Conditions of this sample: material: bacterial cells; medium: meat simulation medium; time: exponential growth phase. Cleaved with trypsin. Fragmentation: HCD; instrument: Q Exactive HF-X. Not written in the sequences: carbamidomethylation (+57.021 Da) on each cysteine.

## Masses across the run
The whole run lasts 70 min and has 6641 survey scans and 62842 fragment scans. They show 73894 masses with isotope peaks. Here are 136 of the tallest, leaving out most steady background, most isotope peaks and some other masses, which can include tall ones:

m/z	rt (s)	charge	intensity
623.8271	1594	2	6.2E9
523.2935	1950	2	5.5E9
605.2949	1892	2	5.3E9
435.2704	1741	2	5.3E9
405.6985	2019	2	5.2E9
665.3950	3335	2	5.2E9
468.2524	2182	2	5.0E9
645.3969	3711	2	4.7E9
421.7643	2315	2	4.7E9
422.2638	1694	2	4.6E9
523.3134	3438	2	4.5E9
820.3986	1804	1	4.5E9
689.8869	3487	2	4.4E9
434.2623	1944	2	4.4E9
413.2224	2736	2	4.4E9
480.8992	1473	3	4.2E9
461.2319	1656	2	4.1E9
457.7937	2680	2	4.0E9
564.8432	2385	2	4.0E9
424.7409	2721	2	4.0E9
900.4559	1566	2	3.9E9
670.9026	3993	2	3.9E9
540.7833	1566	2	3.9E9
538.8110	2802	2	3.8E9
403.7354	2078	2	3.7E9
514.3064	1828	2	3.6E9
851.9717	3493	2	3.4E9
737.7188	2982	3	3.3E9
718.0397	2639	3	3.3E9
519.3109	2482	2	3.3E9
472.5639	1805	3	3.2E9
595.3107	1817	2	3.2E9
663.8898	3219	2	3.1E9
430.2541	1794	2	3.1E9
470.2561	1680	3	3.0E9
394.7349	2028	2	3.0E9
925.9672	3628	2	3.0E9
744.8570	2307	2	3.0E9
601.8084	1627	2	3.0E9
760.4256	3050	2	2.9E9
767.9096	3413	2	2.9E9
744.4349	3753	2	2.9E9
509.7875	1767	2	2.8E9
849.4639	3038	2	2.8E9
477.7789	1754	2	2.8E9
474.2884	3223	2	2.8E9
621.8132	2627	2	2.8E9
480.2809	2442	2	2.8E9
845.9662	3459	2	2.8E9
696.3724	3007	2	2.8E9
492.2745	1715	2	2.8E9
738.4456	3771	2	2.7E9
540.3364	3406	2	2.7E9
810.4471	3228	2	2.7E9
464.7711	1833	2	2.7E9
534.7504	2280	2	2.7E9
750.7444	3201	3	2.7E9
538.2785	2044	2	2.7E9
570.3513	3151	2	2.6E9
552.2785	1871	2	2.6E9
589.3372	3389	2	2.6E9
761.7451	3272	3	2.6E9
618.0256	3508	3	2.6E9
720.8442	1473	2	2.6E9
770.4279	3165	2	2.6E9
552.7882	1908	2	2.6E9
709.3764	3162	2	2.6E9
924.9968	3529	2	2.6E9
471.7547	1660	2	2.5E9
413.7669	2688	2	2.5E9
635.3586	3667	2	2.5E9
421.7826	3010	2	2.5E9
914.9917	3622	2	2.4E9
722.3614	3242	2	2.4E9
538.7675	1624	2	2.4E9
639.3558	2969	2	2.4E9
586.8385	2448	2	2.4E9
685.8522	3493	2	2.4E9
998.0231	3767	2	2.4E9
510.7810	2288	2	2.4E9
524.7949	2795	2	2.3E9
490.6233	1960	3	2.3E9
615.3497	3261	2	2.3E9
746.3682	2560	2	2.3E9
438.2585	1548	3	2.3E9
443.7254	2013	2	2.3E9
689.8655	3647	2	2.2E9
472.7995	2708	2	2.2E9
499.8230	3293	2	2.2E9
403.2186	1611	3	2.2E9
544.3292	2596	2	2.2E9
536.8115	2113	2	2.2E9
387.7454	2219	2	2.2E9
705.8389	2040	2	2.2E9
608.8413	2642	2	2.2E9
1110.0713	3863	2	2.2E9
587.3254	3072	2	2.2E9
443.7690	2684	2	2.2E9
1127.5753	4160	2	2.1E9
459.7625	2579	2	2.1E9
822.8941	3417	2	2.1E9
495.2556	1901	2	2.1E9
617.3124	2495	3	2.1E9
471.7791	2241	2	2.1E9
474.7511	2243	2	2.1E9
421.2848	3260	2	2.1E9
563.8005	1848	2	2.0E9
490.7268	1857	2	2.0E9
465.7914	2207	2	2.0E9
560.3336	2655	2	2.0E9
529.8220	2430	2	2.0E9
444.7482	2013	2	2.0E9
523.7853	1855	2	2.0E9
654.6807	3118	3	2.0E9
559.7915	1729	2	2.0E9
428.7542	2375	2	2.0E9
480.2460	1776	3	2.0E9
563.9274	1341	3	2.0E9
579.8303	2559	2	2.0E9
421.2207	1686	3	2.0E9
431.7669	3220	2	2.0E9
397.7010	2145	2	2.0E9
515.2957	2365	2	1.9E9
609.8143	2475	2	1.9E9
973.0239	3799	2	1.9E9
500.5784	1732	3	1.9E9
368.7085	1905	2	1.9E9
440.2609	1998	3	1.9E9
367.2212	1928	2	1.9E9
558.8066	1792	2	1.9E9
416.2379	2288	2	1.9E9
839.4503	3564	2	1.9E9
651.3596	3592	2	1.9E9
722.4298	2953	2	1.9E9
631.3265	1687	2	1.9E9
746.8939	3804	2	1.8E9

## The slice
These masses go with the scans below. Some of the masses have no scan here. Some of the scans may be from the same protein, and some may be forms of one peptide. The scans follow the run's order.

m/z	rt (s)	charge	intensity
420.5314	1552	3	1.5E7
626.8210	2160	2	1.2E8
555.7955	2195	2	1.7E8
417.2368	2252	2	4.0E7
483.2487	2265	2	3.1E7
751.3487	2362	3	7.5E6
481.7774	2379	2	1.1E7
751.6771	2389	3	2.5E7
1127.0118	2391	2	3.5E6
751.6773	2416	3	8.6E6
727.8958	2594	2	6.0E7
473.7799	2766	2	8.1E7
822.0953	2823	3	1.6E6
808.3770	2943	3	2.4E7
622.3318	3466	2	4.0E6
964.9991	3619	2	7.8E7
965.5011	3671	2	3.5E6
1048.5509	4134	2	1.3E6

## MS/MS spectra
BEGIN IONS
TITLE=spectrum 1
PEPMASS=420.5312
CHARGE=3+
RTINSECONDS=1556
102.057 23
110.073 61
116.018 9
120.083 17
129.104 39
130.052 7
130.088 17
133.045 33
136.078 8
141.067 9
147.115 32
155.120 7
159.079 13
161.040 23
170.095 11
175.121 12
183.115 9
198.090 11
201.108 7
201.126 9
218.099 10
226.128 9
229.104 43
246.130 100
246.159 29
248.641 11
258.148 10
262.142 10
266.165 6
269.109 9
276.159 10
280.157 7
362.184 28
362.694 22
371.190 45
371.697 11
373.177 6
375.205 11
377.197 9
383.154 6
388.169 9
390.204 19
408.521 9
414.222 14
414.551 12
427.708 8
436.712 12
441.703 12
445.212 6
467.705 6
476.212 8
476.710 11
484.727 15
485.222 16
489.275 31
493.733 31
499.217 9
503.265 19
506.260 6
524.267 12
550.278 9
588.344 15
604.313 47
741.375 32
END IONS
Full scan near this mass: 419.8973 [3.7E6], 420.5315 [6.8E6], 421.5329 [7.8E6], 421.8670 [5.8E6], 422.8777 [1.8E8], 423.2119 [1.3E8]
Peaks accounted for: 175.121 [y1 +R]; 246.159 [y2 +A]; 375.205 [y3 +E]; 503.265 [y4 +Q]; 604.313 [y5 +T]; 741.375 [y6 +H]; 371.190 [y6 2+]; 436.712 [y7 2+ +M]; 493.733 [y8 2+ +N]; 550.278 [y9 2+ +I]; 388.169 [b3 +CIN]; 362.184 [y6-H2O 2+]; 427.708 [y7-H2O 2+]; 484.727 [y8-H2O 2+]; 485.222 [y8-NH3 2+]; 133.045 [a1]; 246.130 [a2]; 269.109 [int(MH)]; 383.154 [int(NMH)]; 102.057 [imm. E]; 110.073 [imm. H]
Suggested sequence: CINMHTQEAR
Reliability: 99%
Protein: Carboxymuconolactone decarboxylase family protein (RAK27_09100, A0AAW9JTF1)

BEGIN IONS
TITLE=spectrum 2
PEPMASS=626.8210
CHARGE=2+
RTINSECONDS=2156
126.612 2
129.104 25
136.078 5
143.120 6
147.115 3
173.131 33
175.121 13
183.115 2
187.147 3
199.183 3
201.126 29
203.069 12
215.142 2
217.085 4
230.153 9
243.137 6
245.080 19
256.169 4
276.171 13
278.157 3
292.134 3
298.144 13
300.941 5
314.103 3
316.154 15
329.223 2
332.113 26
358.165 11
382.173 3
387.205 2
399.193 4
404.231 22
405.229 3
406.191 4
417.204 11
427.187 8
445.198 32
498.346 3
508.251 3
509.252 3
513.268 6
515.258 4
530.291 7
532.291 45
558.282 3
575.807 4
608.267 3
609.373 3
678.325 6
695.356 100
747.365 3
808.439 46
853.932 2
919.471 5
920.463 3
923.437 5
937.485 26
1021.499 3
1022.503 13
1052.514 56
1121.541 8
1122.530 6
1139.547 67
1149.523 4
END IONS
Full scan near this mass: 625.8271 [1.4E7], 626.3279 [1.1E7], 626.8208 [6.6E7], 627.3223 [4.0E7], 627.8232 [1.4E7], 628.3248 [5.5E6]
Peaks accounted for: 175.121 [y1 +R]; 276.171 [y2 +T]; 404.231 [y3 +Q]; 532.291 [y4 +Q]; 695.356 [y5 +Y]; 808.439 [y6 +L]; 937.485 [y7 +E]; 1052.514 [y8 +D]; 1139.547 [y9 +S]; 201.126 [b2 +IS]; 316.154 [b3 +D]; 445.198 [b4 +E]; 558.282 [b5 +L]; 387.205 [y3-NH3]; 678.325 [y5-NH3]; 919.471 [y7-H2O]; 920.463 [y7-NH3]; 1121.541 [y9-H2O]; 1122.530 [y9-NH3]; 183.115 [b2-H2O]; 298.144 [b3-H2O]; 427.187 [b4-H2O]; 173.131 [a2]; 417.204 [a4]; 530.291 [a5]; 203.069 [int(SD)]; 215.142 [int(EL-CO)]; 217.085 [int(DE-CO)]; 243.137 [int(EL)]; 245.080 [int(DE)]; 292.134 [int(YQ)]; 314.103 [int(SDE-H2O)]; 332.113 [int(SDE)]; 358.165 [int(DEL)]; 136.078 [imm. Y]
Suggested sequence: ISDELYQQTR
Reliability: 99%
Protein: Carboxymuconolactone decarboxylase family protein (RAK27_09100, A0AAW9JTF1)

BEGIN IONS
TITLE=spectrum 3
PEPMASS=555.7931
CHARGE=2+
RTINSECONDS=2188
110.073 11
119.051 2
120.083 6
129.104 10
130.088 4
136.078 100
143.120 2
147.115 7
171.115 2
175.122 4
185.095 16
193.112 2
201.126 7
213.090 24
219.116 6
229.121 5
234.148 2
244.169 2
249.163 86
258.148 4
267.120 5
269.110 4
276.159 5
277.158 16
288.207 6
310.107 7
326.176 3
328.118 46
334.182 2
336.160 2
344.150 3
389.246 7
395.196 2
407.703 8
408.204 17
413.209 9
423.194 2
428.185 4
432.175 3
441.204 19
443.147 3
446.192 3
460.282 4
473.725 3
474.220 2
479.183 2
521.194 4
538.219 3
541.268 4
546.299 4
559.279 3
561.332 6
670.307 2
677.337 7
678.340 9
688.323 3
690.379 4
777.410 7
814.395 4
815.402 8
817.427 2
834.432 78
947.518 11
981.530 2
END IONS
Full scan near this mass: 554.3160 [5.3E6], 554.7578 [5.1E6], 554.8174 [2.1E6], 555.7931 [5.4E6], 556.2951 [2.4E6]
Peaks accounted for: 147.115 [y1 +K]; 276.159 [y2 +E]; 389.246 [y3 +L]; 460.282 [y4 +A]; 561.332 [y5 +T]; 690.379 [y6 +E]; 777.410 [y7 +S]; 834.432 [y8 +G]; 947.518 [y9 +L]; 277.158 [b2 +YL]; 334.182 [b3 +G]; 129.104 [y1-H2O]; 130.088 [y1-NH3]; 258.148 [y2-H2O]; 817.427 [b8-H2O]; 249.163 [a2]; 143.120 [int(LG-CO)]; 171.115 [int(LG)]; 136.078 [imm. Y]
Suggested sequence: YLGSETALEK
Reliability: 99%
Protein: Carboxymuconolactone decarboxylase family protein (RAK27_09100, A0AAW9JTF1)
Likely also present: YMHMEELR, 2+, precursor 554.76. Ions: 175.122 [y1]; 288.207 [y2]; 432.175 [b3]; 546.299 [y4]; 677.337 [y5]; 814.395 [y6]

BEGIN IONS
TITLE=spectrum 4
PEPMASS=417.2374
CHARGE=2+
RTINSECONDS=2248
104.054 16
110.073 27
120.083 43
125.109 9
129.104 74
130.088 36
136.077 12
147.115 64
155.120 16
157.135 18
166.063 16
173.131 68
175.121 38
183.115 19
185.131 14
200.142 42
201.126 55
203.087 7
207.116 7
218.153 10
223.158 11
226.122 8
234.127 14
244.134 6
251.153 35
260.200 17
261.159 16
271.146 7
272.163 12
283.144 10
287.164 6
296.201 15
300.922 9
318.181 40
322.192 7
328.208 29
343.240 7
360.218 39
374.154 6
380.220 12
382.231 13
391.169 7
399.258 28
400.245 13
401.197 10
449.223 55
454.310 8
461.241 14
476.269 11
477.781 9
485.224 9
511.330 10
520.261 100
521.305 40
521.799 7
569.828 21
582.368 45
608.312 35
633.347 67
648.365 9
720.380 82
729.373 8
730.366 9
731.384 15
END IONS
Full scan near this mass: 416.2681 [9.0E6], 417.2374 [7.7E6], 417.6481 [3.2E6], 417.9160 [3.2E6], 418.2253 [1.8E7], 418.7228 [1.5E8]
Peaks accounted for: 147.115 [y1 +K]; 261.159 [y2 +N]; 318.181 [y3 +G]; 449.223 [y4 +M]; 520.261 [y5 +A]; 633.347 [y6 +I]; 720.380 [y7 +S]; 201.126 [b2 +LS]; 129.104 [y1-H2O]; 130.088 [y1-NH3]; 244.134 [y2-NH3]; 183.115 [b2-H2O]; 296.201 [b3-H2O]; 173.131 [a2]; 157.135 [int(IA-CO)]; 185.131 [int(IA)]; 203.087 [int(AM)]; 272.163 [int(SIA)]; 374.154 [int(AMGN)]; 104.054 [imm. M]
Suggested sequence: LSIAMGNK
Reliability: 99%
Protein: Carboxymuconolactone decarboxylase family protein (RAK27_09100, A0AAW9JTF1)

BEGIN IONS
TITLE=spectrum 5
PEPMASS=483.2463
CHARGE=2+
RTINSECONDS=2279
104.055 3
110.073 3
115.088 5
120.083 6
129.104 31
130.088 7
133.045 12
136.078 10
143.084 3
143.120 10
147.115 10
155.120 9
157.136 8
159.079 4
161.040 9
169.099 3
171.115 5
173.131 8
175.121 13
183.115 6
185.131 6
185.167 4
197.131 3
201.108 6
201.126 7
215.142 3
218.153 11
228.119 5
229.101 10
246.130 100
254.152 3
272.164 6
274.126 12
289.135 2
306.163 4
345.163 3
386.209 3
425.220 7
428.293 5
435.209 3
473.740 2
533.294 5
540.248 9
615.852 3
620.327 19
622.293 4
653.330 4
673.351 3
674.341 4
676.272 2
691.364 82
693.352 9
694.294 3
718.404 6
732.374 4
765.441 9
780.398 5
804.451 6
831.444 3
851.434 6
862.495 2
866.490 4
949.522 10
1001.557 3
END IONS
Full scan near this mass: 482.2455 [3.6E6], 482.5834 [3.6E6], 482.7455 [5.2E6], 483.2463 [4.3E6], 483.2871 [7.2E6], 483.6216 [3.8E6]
Peaks accounted for: 175.121 [y1 +R]; 693.352 [y5]; 159.079 [b2 +TG]; 386.209 [b4 +NI]; 120.083 [imm. F]
Suggested sequence: TGNIFEER
Reliability: 35%
Protein: Glycosyltransferase (MX635_07980, A0AAW8R9F6), if the peptide is right

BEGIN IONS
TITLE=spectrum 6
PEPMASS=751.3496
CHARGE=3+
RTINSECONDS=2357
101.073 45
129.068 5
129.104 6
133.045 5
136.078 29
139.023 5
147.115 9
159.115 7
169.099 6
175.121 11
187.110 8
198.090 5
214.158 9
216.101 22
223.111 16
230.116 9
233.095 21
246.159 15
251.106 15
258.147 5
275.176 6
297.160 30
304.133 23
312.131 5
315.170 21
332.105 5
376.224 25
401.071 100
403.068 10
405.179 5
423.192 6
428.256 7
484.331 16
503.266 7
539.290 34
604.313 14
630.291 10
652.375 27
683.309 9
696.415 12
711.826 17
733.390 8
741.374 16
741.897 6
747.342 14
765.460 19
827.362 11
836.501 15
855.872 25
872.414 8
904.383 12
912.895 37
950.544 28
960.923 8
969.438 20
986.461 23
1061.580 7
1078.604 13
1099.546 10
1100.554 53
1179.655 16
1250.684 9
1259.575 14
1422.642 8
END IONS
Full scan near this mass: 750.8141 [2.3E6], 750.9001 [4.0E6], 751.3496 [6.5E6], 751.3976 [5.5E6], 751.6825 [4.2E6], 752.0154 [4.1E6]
Compared with scan 1, the neutral mass is about 992.46 Da heavier. Recurring here: that scan's y1, y2, y4, y5 and y6.
Peaks accounted for: 175.121 [y1 +R]; 246.159 [y2 +A]; 503.266 [y4 +QE]; 604.313 [y5 +T]; 741.374 [y6 +H]; 872.414 [y7 +M]; 986.461 [y8 +N]; 1099.546 [y9 +I]; 1259.575 [y10 +C]; 630.291 [y10 2+]; 1422.642 [y11 +Y]; 711.826 [y11 2+]; 747.342 [y12 2+ +A]; 827.362 [y13 2+ +C]; 855.872 [y14 2+ +G]; 912.895 [y15 2+ +N]; 969.438 [y16 2+ +I]; 187.110 [b2 +VS]; 315.170 [b3 +Q]; 428.256 [b4 +I]; 904.383 [y15-NH3 2+]; 960.923 [y16-NH3 2+]; 169.099 [b2-H2O]; 297.160 [b3-H2O]; 159.115 [a2]; 332.105 [int(NGC)]; 101.073 [imm. Q]; 133.045 [imm. C(cam)]; 136.078 [imm. Y]
Suggested sequence: VSQINGCAYCINMHTQEAR
Reliability: 99%
Protein: Carboxymuconolactone decarboxylase family protein (RAK27_09100, A0AAW9JTF1)
Likely also present: YSATQNAIIYTQK, 2+, precursor 750.90. Ions: 147.115 [y1]; 251.106 [b2]; 275.176 [y2]; 376.224 [y3]; 423.192 [b4]; 539.290 [y4]; 652.375 [y5]; 765.460 [y6]; 836.501 [y7]; 950.544 [y8]; 1078.604 [y9]; 1179.655 [y10]; 1250.684 [y11]

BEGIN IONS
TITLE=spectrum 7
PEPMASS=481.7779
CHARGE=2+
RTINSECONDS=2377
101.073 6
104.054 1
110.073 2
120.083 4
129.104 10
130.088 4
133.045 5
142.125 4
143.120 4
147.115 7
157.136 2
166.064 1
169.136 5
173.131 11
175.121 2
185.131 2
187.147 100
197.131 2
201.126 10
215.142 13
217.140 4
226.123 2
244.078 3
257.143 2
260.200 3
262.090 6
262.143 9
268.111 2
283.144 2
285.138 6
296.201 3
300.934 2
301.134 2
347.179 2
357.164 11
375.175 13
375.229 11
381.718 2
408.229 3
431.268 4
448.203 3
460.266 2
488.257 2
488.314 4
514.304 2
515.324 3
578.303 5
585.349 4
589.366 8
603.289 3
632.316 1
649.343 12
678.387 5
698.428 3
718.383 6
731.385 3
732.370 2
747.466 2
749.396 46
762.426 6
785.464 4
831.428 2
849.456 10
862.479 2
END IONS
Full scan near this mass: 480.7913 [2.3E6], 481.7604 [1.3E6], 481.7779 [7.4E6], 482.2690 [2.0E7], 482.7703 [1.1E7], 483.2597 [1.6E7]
Relative to scan 4, the neutral mass is about 129.08 Da heavier. Shared peaks include scan 4's b2. Moved by the same mass: that scan's y4 to 578.303 (y5 here), y5 to 649.343 (y6 here), y6 to 762.426 (y7 here), y7 to 849.456 (y8 here).
Peaks accounted for: 260.200 [y2 +KI]; 431.268 [y4 +GN]; 578.303 [y5 +M(ox)]; 649.343 [y6 +A]; 762.426 [y7 +I]; 381.718 [y7 2+]; 849.456 [y8 +S]; 201.126 [b2 +LS]; 514.304 [y5-CH4SO]; 632.316 [y6-NH3]; 698.428 [y7-CH4SO]; 785.464 [y8-CH4SO]; 296.201 [b3-H2O]; 173.131 [a2]; 104.054 [imm. M]
Suggested sequence: LSIAM(ox)GNKI
Reliability: 99%
Protein: Carboxymuconolactone decarboxylase family protein (RAK27_09100, A0AAW9JTF1)
Likely also present: TICTIIDK, 2+, precursor 482.27. Ions: 147.115 [y1]; 215.142 [b2]; 262.143 [y2]; 375.175 [b3]; 375.229 [y3]; 488.314 [y4]; 589.366 [y5]; 749.396 [y6]; 862.479 [y7]

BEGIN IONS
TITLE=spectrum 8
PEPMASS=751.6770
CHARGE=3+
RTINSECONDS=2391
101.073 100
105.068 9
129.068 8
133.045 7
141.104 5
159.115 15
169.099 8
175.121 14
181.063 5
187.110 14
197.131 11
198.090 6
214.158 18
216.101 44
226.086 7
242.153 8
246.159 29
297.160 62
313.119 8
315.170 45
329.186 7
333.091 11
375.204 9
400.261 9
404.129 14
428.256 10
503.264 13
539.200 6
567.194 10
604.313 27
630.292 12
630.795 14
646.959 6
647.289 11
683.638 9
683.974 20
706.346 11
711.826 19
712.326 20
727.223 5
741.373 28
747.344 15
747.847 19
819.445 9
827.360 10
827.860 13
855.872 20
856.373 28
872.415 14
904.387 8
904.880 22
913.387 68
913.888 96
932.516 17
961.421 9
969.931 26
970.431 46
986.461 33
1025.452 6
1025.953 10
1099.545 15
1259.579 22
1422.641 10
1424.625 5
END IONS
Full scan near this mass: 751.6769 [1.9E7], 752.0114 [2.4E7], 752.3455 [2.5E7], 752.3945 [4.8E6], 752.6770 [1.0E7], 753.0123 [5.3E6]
Against scan 6, this peptide measures about 0.98 Da heavier. Recurring here: that scan's y9, y10, y10 2+, y11, y11 2+, y12 2+, y13 2+ and y14 2+. Moved by the same mass, divided by the ion's charge: that scan's y15 2+ to 913.387, y16 2+ to 969.931.
Peaks accounted for: 175.121 [y1 +R]; 246.159 [y2 +A]; 375.204 [y3 +E]; 503.264 [y4 +Q]; 604.313 [y5 +T]; 741.373 [y6 +H]; 872.415 [y7 +M]; 986.461 [y8 +N]; 1099.545 [y9 +I]; 1259.579 [y10 +C]; 630.292 [y10 2+]; 1422.641 [y11 +Y]; 711.826 [y11 2+]; 747.344 [y12 2+ +A]; 827.360 [y13 2+ +C]; 855.872 [y14 2+ +G]; 913.387 [y15 2+ +N(deam)]; 969.931 [y16 2+ +I]; 646.959 [y16 3+]; 187.110 [b2 +VS]; 315.170 [b3 +Q]; 428.256 [b4 +I]; 904.387 [y15-H2O 2+]; 904.880 [y15-NH3 2+]; 961.421 [y16-NH3 2+]; 1025.452 [y17-NH3 2+]; 169.099 [b2-H2O]; 297.160 [b3-H2O]; 159.115 [a2]; 400.261 [a4]; 198.090 [int(SQ-H2O)]; 214.158 [int(QI-CO)]; 216.101 [int(SQ)]; 242.153 [int(QI)]; 329.186 [int(SQI)]; 333.091 [int(N(deam)GC)]; 404.129 [int(N(deam)GCA)]; 101.073 [imm. Q]; 133.045 [imm. C(cam)]; 630.795 [y10 2+ isotope]; 647.289 [y16 3+ isotope]; 712.326 [y11 2+ isotope]; 747.847 [y12 2+ isotope]; 827.860 [y13 2+ isotope]; 856.373 [y14 2+ isotope]; 913.888 [y15 2+ isotope]; 970.431 [y16 2+ isotope]; 1025.953 [y17-NH3 2+ isotope]
Suggested sequence: VSQIN(deam)GCAYCINMHTQEAR
Reliability: 98%
Protein: Carboxymuconolactone decarboxylase family protein (RAK27_09100, A0AAW9JTF1)

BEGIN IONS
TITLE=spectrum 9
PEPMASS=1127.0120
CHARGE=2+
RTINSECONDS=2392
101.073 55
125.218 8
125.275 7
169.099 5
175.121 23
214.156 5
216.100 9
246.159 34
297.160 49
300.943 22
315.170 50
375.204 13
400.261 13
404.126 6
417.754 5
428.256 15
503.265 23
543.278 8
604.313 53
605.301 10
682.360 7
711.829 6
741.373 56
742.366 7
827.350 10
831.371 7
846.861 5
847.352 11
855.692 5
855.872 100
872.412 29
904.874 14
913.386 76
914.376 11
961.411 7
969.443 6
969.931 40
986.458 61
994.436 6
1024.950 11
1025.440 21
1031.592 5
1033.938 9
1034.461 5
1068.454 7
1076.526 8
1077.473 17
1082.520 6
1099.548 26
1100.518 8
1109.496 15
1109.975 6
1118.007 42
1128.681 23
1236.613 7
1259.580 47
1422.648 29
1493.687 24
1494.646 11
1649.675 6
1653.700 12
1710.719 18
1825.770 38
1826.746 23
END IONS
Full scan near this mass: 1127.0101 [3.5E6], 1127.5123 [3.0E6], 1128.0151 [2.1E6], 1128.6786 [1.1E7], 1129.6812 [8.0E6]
Same neutral mass as scan 8, at another charge and at about the same time. The peaks in common include that scan's y9, y10, y11, y11 2+, y13 2+, y14 2+, y15 2+ and y16 2+.
Peaks accounted for: 175.121 [y1 +R]; 246.159 [y2 +A]; 375.204 [y3 +E]; 503.265 [y4 +Q]; 604.313 [y5 +T]; 741.373 [y6 +H]; 872.412 [y7 +M]; 986.458 [y8 +N]; 1099.548 [y9 +I]; 1259.580 [y10 +C]; 1422.648 [y11 +Y]; 711.829 [y11 2+]; 1493.687 [y12 +A]; 1653.700 [y13 +C]; 827.350 [y13 2+]; 1710.719 [y14 +G]; 855.872 [y14 2+]; 1825.770 [y15 +N(deam)]; 913.386 [y15 2+]; 969.931 [y16 2+ +I]; 1077.473 [y18 2+ +SQ]; 315.170 [b3 +VSQ]; 428.256 [b4 +I]; 543.278 [b5 +N(deam)]; 831.371 [b8 +GCA]; 994.436 [b9 +Y]; 969.443 [y8-NH3]; 1082.520 [y9-NH3]; 846.861 [y14-H2O 2+]; 847.352 [y14-NH3 2+]; 904.874 [y15-NH3 2+]; 961.411 [y16-NH3 2+]; 1024.950 [y17-H2O 2+]; 1025.440 [y17-NH3 2+]; 1068.454 [y18-H2O 2+]; 169.099 [b2-H2O]; 297.160 [b3-H2O]; 1494.646 [b13-H2O]; 400.261 [a4]; 1118.007 [precursor-H2O 2+]; 216.100 [int(SQ)]; 404.126 [int(N(deam)GCA)]; 101.073 [imm. Q]
Suggested sequence: VSQIN(deam)GCAYCINMHTQEAR
Reliability: 99%
Protein: Carboxymuconolactone decarboxylase family protein (RAK27_09100, A0AAW9JTF1)

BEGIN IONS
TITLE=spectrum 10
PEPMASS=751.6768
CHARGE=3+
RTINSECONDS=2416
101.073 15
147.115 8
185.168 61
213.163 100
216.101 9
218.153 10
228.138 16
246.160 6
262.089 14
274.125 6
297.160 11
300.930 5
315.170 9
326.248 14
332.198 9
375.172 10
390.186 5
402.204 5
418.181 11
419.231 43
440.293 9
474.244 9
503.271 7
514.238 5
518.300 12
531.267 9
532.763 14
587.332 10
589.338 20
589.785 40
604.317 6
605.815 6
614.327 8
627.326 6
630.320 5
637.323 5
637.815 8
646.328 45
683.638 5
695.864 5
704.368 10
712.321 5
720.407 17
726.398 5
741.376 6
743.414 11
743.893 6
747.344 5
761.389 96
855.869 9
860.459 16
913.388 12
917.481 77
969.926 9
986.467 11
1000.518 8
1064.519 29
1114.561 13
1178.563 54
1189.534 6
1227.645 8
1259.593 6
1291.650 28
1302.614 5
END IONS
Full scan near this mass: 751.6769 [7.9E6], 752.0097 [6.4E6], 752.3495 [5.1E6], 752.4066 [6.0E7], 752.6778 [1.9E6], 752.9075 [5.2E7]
Same precursor as scan 8 and at about the same time. The peaks in common include scan 8's y5, y6, y8, y10, y12 2+, y14 2+, y15 2+ and y16 2+.
Peaks accounted for: 246.160 [y2 +AR]; 503.271 [y4 +QE]; 604.317 [y5 +T]; 741.376 [y6 +H]; 986.467 [y8 +NM]; 1259.593 [y10 +CI]; 747.344 [y12 2+ +AY]; 855.869 [y14 2+ +GC]; 913.388 [y15 2+ +N(deam)]; 969.926 [y16 2+ +I]; 315.170 [b3 +VSQ]; 297.160 [b3-H2O]; 101.073 [imm. Q]
Suggested sequence: VSQIN(deam)GCAYCINMHTQEAR
Reliability: 90%
Protein: Carboxymuconolactone decarboxylase family protein (RAK27_09100, A0AAW9JTF1)

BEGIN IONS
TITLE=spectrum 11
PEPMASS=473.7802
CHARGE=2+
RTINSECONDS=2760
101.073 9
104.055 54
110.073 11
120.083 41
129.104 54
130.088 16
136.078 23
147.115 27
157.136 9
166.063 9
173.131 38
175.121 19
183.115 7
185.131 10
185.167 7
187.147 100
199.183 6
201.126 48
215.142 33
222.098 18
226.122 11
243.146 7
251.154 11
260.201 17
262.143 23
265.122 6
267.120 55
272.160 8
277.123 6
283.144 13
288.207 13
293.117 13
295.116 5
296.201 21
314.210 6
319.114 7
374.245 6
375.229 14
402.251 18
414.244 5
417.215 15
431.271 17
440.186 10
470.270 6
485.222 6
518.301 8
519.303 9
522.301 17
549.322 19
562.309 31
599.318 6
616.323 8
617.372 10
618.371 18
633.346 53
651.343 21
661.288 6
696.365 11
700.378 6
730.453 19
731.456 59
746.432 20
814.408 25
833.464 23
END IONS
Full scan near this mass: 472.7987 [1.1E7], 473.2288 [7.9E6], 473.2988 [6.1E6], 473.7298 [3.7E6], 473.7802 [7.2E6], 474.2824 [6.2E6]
Relative to scan 7, the neutral mass is about 16.00 Da lighter. Shared peaks include that scan's b2, y2 and y4. Shifted by that mass: that scan's y5 to 562.309, y6 to 633.346, y7 to 746.432, y8 to 833.464.
Peaks accounted for: 260.201 [y2 +KI]; 374.245 [y3 +N]; 431.271 [y4 +G]; 562.309 [y5 +M]; 633.346 [y6 +A]; 746.432 [y7 +I]; 833.464 [y8 +S]; 201.126 [b2 +LS]; 314.210 [b3 +I]; 414.244 [y4-NH3]; 616.323 [y6-NH3]; 183.115 [b2-H2O]; 296.201 [b3-H2O]; 173.131 [a2]; 104.055 [imm. M]
Suggested sequence: LSIAMGNKI
Reliability: 99%
Protein: Carboxymuconolactone decarboxylase family protein (RAK27_09100, A0AAW9JTF1)
Likely also present: MYEFLDK, 2+, precursor 473.23. Ions: 147.115 [y1]; 262.143 [y2]; 295.116 [b2]; 375.229 [y3]; 522.301 [y4]; 651.343 [y5]; 814.408 [y6]

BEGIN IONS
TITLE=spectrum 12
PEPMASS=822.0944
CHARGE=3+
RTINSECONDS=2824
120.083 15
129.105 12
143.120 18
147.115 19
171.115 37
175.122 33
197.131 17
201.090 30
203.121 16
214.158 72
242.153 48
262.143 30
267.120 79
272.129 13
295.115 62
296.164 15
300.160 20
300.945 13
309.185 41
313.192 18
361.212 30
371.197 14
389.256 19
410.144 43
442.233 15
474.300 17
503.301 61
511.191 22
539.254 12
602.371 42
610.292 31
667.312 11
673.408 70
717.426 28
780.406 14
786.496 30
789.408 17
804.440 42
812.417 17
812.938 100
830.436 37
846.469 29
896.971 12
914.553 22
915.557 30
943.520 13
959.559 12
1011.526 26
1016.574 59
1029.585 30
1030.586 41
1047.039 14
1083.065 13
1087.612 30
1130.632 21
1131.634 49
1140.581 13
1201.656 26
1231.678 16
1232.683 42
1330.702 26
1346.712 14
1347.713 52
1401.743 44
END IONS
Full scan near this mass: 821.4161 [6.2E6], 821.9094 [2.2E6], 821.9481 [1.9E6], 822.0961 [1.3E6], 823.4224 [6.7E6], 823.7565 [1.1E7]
Peaks accounted for: 147.115 [y1 +K]; 830.436 [y8]; 943.520 [y9 +L]; 896.971 [y16 2+]; 1011.526 [y18 2+ +TQ]; 1047.039 [y19 2+ +A]; 171.115 [b2 +VA]; 300.160 [b3 +E]; 371.197 [b4 +A]; 442.233 [b5 +A]; 129.105 [y1-H2O]; 143.120 [a2]
Suggested sequence: VAEAATQENENIHLLPGDITAEK with an M+1 precursor
Reliability: 90%
Protein: Iron-containing alcohol dehydrogenase family protein (RAK27_03420, A0AAW9JQE3)

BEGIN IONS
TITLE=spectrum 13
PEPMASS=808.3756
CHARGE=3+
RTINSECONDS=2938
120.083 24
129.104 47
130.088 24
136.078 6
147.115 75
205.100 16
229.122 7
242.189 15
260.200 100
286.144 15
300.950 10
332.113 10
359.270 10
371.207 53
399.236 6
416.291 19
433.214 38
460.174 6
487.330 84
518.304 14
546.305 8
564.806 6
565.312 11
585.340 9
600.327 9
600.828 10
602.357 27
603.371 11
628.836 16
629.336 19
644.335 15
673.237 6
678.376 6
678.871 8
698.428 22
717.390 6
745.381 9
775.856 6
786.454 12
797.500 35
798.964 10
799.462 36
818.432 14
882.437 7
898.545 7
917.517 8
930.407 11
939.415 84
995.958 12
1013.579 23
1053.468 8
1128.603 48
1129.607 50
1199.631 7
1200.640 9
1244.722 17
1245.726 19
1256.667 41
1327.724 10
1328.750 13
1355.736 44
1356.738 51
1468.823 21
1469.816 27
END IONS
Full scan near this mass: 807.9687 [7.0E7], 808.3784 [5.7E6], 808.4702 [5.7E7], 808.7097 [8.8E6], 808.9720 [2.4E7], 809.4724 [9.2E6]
Peaks accounted for: no assignments
Suggested sequence: no confident match

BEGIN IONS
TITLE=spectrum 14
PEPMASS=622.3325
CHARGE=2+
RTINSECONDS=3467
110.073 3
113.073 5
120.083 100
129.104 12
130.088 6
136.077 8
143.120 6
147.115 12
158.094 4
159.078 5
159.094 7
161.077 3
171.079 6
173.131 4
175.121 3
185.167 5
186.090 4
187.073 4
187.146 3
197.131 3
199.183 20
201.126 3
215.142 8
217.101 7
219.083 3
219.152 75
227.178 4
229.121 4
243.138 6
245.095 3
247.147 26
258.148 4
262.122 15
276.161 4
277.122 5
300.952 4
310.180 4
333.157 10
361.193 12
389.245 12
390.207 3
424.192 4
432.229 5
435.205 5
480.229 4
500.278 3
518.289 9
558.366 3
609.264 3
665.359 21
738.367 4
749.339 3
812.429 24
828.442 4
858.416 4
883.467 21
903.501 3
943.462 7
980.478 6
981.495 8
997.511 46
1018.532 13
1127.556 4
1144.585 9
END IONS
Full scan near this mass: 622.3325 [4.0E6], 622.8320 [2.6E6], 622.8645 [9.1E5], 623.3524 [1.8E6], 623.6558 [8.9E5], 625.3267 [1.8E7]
Peaks accounted for: 147.115 [y1 +K]; 276.161 [y2 +E]; 389.245 [y3 +L]; 518.289 [y4 +E]; 665.359 [y5 +F]; 812.429 [y6 +F]; 883.467 [y7 +A]; 997.511 [y8 +N]; 1144.585 [y9 +F]; 247.147 [b2 +VF]; 361.193 [b3 +N]; 432.229 [b4 +A]; 129.104 [y1-H2O]; 130.088 [y1-NH3]; 258.148 [y2-H2O]; 500.278 [y4-H2O]; 980.478 [y8-NH3]; 1127.556 [y9-NH3]; 219.152 [a2]; 158.094 [int(NA-CO)]; 186.090 [int(NA)]; 215.142 [int(EL-CO)]; 243.138 [int(EL)]; 262.122 [int(FN)]; 277.122 [int(FE)]; 333.157 [int(FNA)]; 390.207 [int(FEL)]; 424.192 [int(FFE)]; 480.229 [int(FNAF)]; 120.083 [imm. F]
Suggested sequence: VFNAFFELEK
Reliability: 99%
Protein: Iron-containing alcohol dehydrogenase family protein (RAK27_03420, A0AAW9JQE3)

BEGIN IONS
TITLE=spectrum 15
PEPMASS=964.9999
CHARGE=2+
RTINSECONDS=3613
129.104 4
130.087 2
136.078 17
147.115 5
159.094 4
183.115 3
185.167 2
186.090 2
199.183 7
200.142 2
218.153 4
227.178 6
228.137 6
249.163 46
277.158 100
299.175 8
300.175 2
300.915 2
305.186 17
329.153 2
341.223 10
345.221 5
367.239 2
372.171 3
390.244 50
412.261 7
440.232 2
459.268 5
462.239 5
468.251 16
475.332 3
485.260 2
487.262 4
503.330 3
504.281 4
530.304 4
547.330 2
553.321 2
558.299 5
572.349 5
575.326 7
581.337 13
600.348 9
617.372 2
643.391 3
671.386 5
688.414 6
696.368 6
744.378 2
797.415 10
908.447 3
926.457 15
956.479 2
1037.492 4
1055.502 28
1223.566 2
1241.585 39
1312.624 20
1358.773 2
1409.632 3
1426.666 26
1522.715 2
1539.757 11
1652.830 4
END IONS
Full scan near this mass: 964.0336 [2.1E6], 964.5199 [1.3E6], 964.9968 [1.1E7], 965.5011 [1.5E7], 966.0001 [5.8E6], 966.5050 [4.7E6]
Peaks accounted for: 147.115 [y1 +K]; 218.153 [y2 +A]; 305.186 [y3 +S]; 468.251 [y4 +Y]; 581.337 [y5 +L]; 696.368 [y6 +D]; 797.415 [y7 +T]; 926.457 [y8 +E]; 1055.502 [y9 +E]; 1241.585 [y10 +W]; 1312.624 [y11 +A]; 1426.666 [y12 +N]; 1539.757 [y13 +L]; 1652.830 [y14 +L]; 908.447 [y15 2+ +Y]; 277.158 [b2 +IY]; 390.244 [b3 +L]; 503.330 [b4 +L]; 617.372 [b5 +N]; 688.414 [b6 +A]; 129.104 [y1-H2O]; 130.087 [y1-NH3]; 200.142 [y2-H2O]; 1037.492 [y9-H2O]; 1223.566 [y10-H2O]; 1409.632 [y12-NH3]; 1522.715 [y13-NH3]; 600.348 [b5-NH3]; 671.386 [b6-NH3]; 249.163 [a2]; 475.332 [a4]; 956.479 [precursor-NH3 2+]; 186.090 [int(NA)]; 199.183 [int(LL-CO)]; 227.178 [int(LL)]; 228.137 [int(LN)]; 299.175 [int(LNA)]; 341.223 [int(LLN)]; 372.171 [int(NAW)]; 412.261 [int(LLNA)]; 485.260 [int(LNAW)]; 136.078 [imm. Y]; 159.094 [imm. W]
Suggested sequence: IYLLNAWEETDLYSAK
Reliability: 99%
Protein: Carboxymuconolactone decarboxylase family protein (RAK27_09100, A0AAW9JTF1)

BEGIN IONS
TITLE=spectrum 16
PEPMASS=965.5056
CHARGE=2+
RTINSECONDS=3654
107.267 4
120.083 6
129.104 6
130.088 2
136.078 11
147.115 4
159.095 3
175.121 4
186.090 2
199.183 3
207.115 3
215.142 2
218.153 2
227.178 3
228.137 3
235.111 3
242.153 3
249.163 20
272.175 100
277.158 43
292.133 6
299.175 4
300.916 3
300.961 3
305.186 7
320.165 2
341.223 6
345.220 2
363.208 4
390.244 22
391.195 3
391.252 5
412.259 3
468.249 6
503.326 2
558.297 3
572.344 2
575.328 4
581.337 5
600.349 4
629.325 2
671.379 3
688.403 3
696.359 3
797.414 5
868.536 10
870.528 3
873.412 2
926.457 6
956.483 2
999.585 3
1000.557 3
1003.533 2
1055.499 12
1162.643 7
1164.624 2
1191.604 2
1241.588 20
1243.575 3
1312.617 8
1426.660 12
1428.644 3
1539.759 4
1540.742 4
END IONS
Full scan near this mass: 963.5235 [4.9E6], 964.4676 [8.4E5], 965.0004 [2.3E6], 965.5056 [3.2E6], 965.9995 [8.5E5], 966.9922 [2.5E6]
Peaks accounted for: 147.115 [y1 +K]; 218.153 [y2 +A]; 305.186 [y3 +S]; 468.249 [y4 +Y]; 581.337 [y5 +L]; 696.359 [y6 +D]; 797.414 [y7 +T]; 926.457 [y8 +E]; 1055.499 [y9 +E]; 1241.588 [y10 +W]; 1312.617 [y11 +A]; 1426.660 [y12 +N]; 1539.759 [y13 +L]; 277.158 [b2 +IY]; 390.244 [b3 +L]; 503.326 [b4 +L]; 688.403 [b6 +NA]; 1003.533 [b8 +WE]; 129.104 [y1-H2O]; 130.088 [y1-NH3]; 600.349 [b5-NH3]; 671.379 [b6-NH3]; 249.163 [a2]; 956.483 [precursor-NH3 2+]; 186.090 [int(NA)]; 199.183 [int(LL-CO)]; 227.178 [int(LL)]; 228.137 [int(LN)]; 299.175 [int(LNA)]; 341.223 [int(LLN)]; 412.259 [int(LLNA)]; 136.078 [imm. Y]; 159.095 [imm. W]
Suggested sequence: IYLLNAWEETDLYSAK with an M+1 precursor
Reliability: 99%
Protein: Carboxymuconolactone decarboxylase family protein (RAK27_09100, A0AAW9JTF1)

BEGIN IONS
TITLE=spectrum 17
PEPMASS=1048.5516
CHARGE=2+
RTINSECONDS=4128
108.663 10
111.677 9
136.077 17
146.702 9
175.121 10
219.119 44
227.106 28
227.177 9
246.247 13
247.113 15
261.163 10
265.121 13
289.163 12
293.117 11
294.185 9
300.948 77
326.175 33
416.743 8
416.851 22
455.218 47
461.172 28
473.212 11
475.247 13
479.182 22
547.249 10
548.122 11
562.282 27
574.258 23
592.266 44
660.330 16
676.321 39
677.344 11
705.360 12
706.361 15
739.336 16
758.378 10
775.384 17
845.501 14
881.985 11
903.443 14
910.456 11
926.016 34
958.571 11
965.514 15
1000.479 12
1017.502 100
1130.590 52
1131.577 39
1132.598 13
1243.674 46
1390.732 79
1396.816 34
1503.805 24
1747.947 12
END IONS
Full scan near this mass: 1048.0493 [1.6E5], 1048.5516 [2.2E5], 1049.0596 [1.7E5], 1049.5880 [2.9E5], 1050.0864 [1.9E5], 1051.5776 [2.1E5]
Peaks accounted for: 175.121 [y1 +R]; 289.163 [y2 +N]; 475.247 [y3 +W]; 562.282 [y4 +S]; 676.321 [y5 +N]; 775.384 [y6 +V]; 903.443 [y7 +Q]; 1017.502 [y8 +N]; 1130.590 [y9 +I]; 1243.674 [y10 +L]; 1390.732 [y11 +F]; 1503.805 [y12 +I]; 293.117 [b2 +EY]; 479.182 [b4 +AD]; 592.266 [b5 +L]; 705.360 [b6 +I]; 965.514 [b8 +FL]; 758.378 [y6-NH3]; 1000.479 [y8-NH3]; 461.172 [b4-H2O]; 574.258 [b5-H2O]; 265.121 [a2]; 227.177 [int(LI)]; 261.163 [int(IF)]; 136.077 [imm. Y]; 706.361 [b6 isotope]
Suggested sequence: EYADLIFLINQVNSWNR with an M+1 precursor
Reliability: 99%
Protein: Carboxymuconolactone decarboxylase family protein (RAK27_09100, A0AAW9JTF1)

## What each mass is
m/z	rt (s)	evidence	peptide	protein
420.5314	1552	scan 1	CINMHTQEAR	Carboxymuconolactone decarboxylase family protein (A0AAW9JTF1)
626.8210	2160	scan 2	ISDELYQQTR	Carboxymuconolactone decarboxylase family protein (A0AAW9JTF1)
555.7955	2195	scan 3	YLGSETALEK	Carboxymuconolactone decarboxylase family protein (A0AAW9JTF1)
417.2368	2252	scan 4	LSIAMGNK	Carboxymuconolactone decarboxylase family protein (A0AAW9JTF1)
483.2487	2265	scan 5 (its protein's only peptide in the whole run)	TGNIFEER (only a guess)	Glycosyltransferase (A0AAW8R9F6), if the peptide is right (rests on one peptide)
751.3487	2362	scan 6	VSQINGCAYCINMHTQEAR	Carboxymuconolactone decarboxylase family protein (A0AAW9JTF1)
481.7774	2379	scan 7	LSIAM(ox)GNKI	Carboxymuconolactone decarboxylase family protein (A0AAW9JTF1)
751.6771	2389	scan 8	VSQIN(deam)GCAYCINMHTQEAR	Carboxymuconolactone decarboxylase family protein (A0AAW9JTF1)
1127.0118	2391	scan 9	VSQIN(deam)GCAYCINMHTQEAR	Carboxymuconolactone decarboxylase family protein (A0AAW9JTF1)
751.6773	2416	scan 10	VSQIN(deam)GCAYCINMHTQEAR	Carboxymuconolactone decarboxylase family protein (A0AAW9JTF1)
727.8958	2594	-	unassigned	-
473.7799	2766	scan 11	LSIAMGNKI	Carboxymuconolactone decarboxylase family protein (A0AAW9JTF1)
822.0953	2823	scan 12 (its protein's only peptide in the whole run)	VAEAATQENENIHLLPGDITAEK with an M+1 precursor	Iron-containing alcohol dehydrogenase family protein (A0AAW9JQE3) (rests on one peptide)
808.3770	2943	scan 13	unassigned	-
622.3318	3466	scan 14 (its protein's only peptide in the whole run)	VFNAFFELEK	Iron-containing alcohol dehydrogenase family protein (A0AAW9JQE3) (rests on one peptide)
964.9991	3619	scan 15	IYLLNAWEETDLYSAK	Carboxymuconolactone decarboxylase family protein (A0AAW9JTF1)
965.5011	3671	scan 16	IYLLNAWEETDLYSAK with an M+1 precursor	Carboxymuconolactone decarboxylase family protein (A0AAW9JTF1)
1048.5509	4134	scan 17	EYADLIFLINQVNSWNR with an M+1 precursor	Carboxymuconolactone decarboxylase family protein (A0AAW9JTF1)

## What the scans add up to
- Scans 1, 2, 3, 4, 6, 7, 8, 9, 10, 11, 15, 16 and 17: 8 peptides of Carboxymuconolactone decarboxylase family protein (RAK27_09100, A0AAW9JTF1). These scans cover residues 24-33, 43-61, 70-85, 104-113 and 120-145 of its 145 residues.
- Scans 12 and 14: 2 peptides of Iron-containing alcohol dehydrogenase family protein (RAK27_03420, A0AAW9JQE3). These scans cover residues 326-358 of its 363 residues.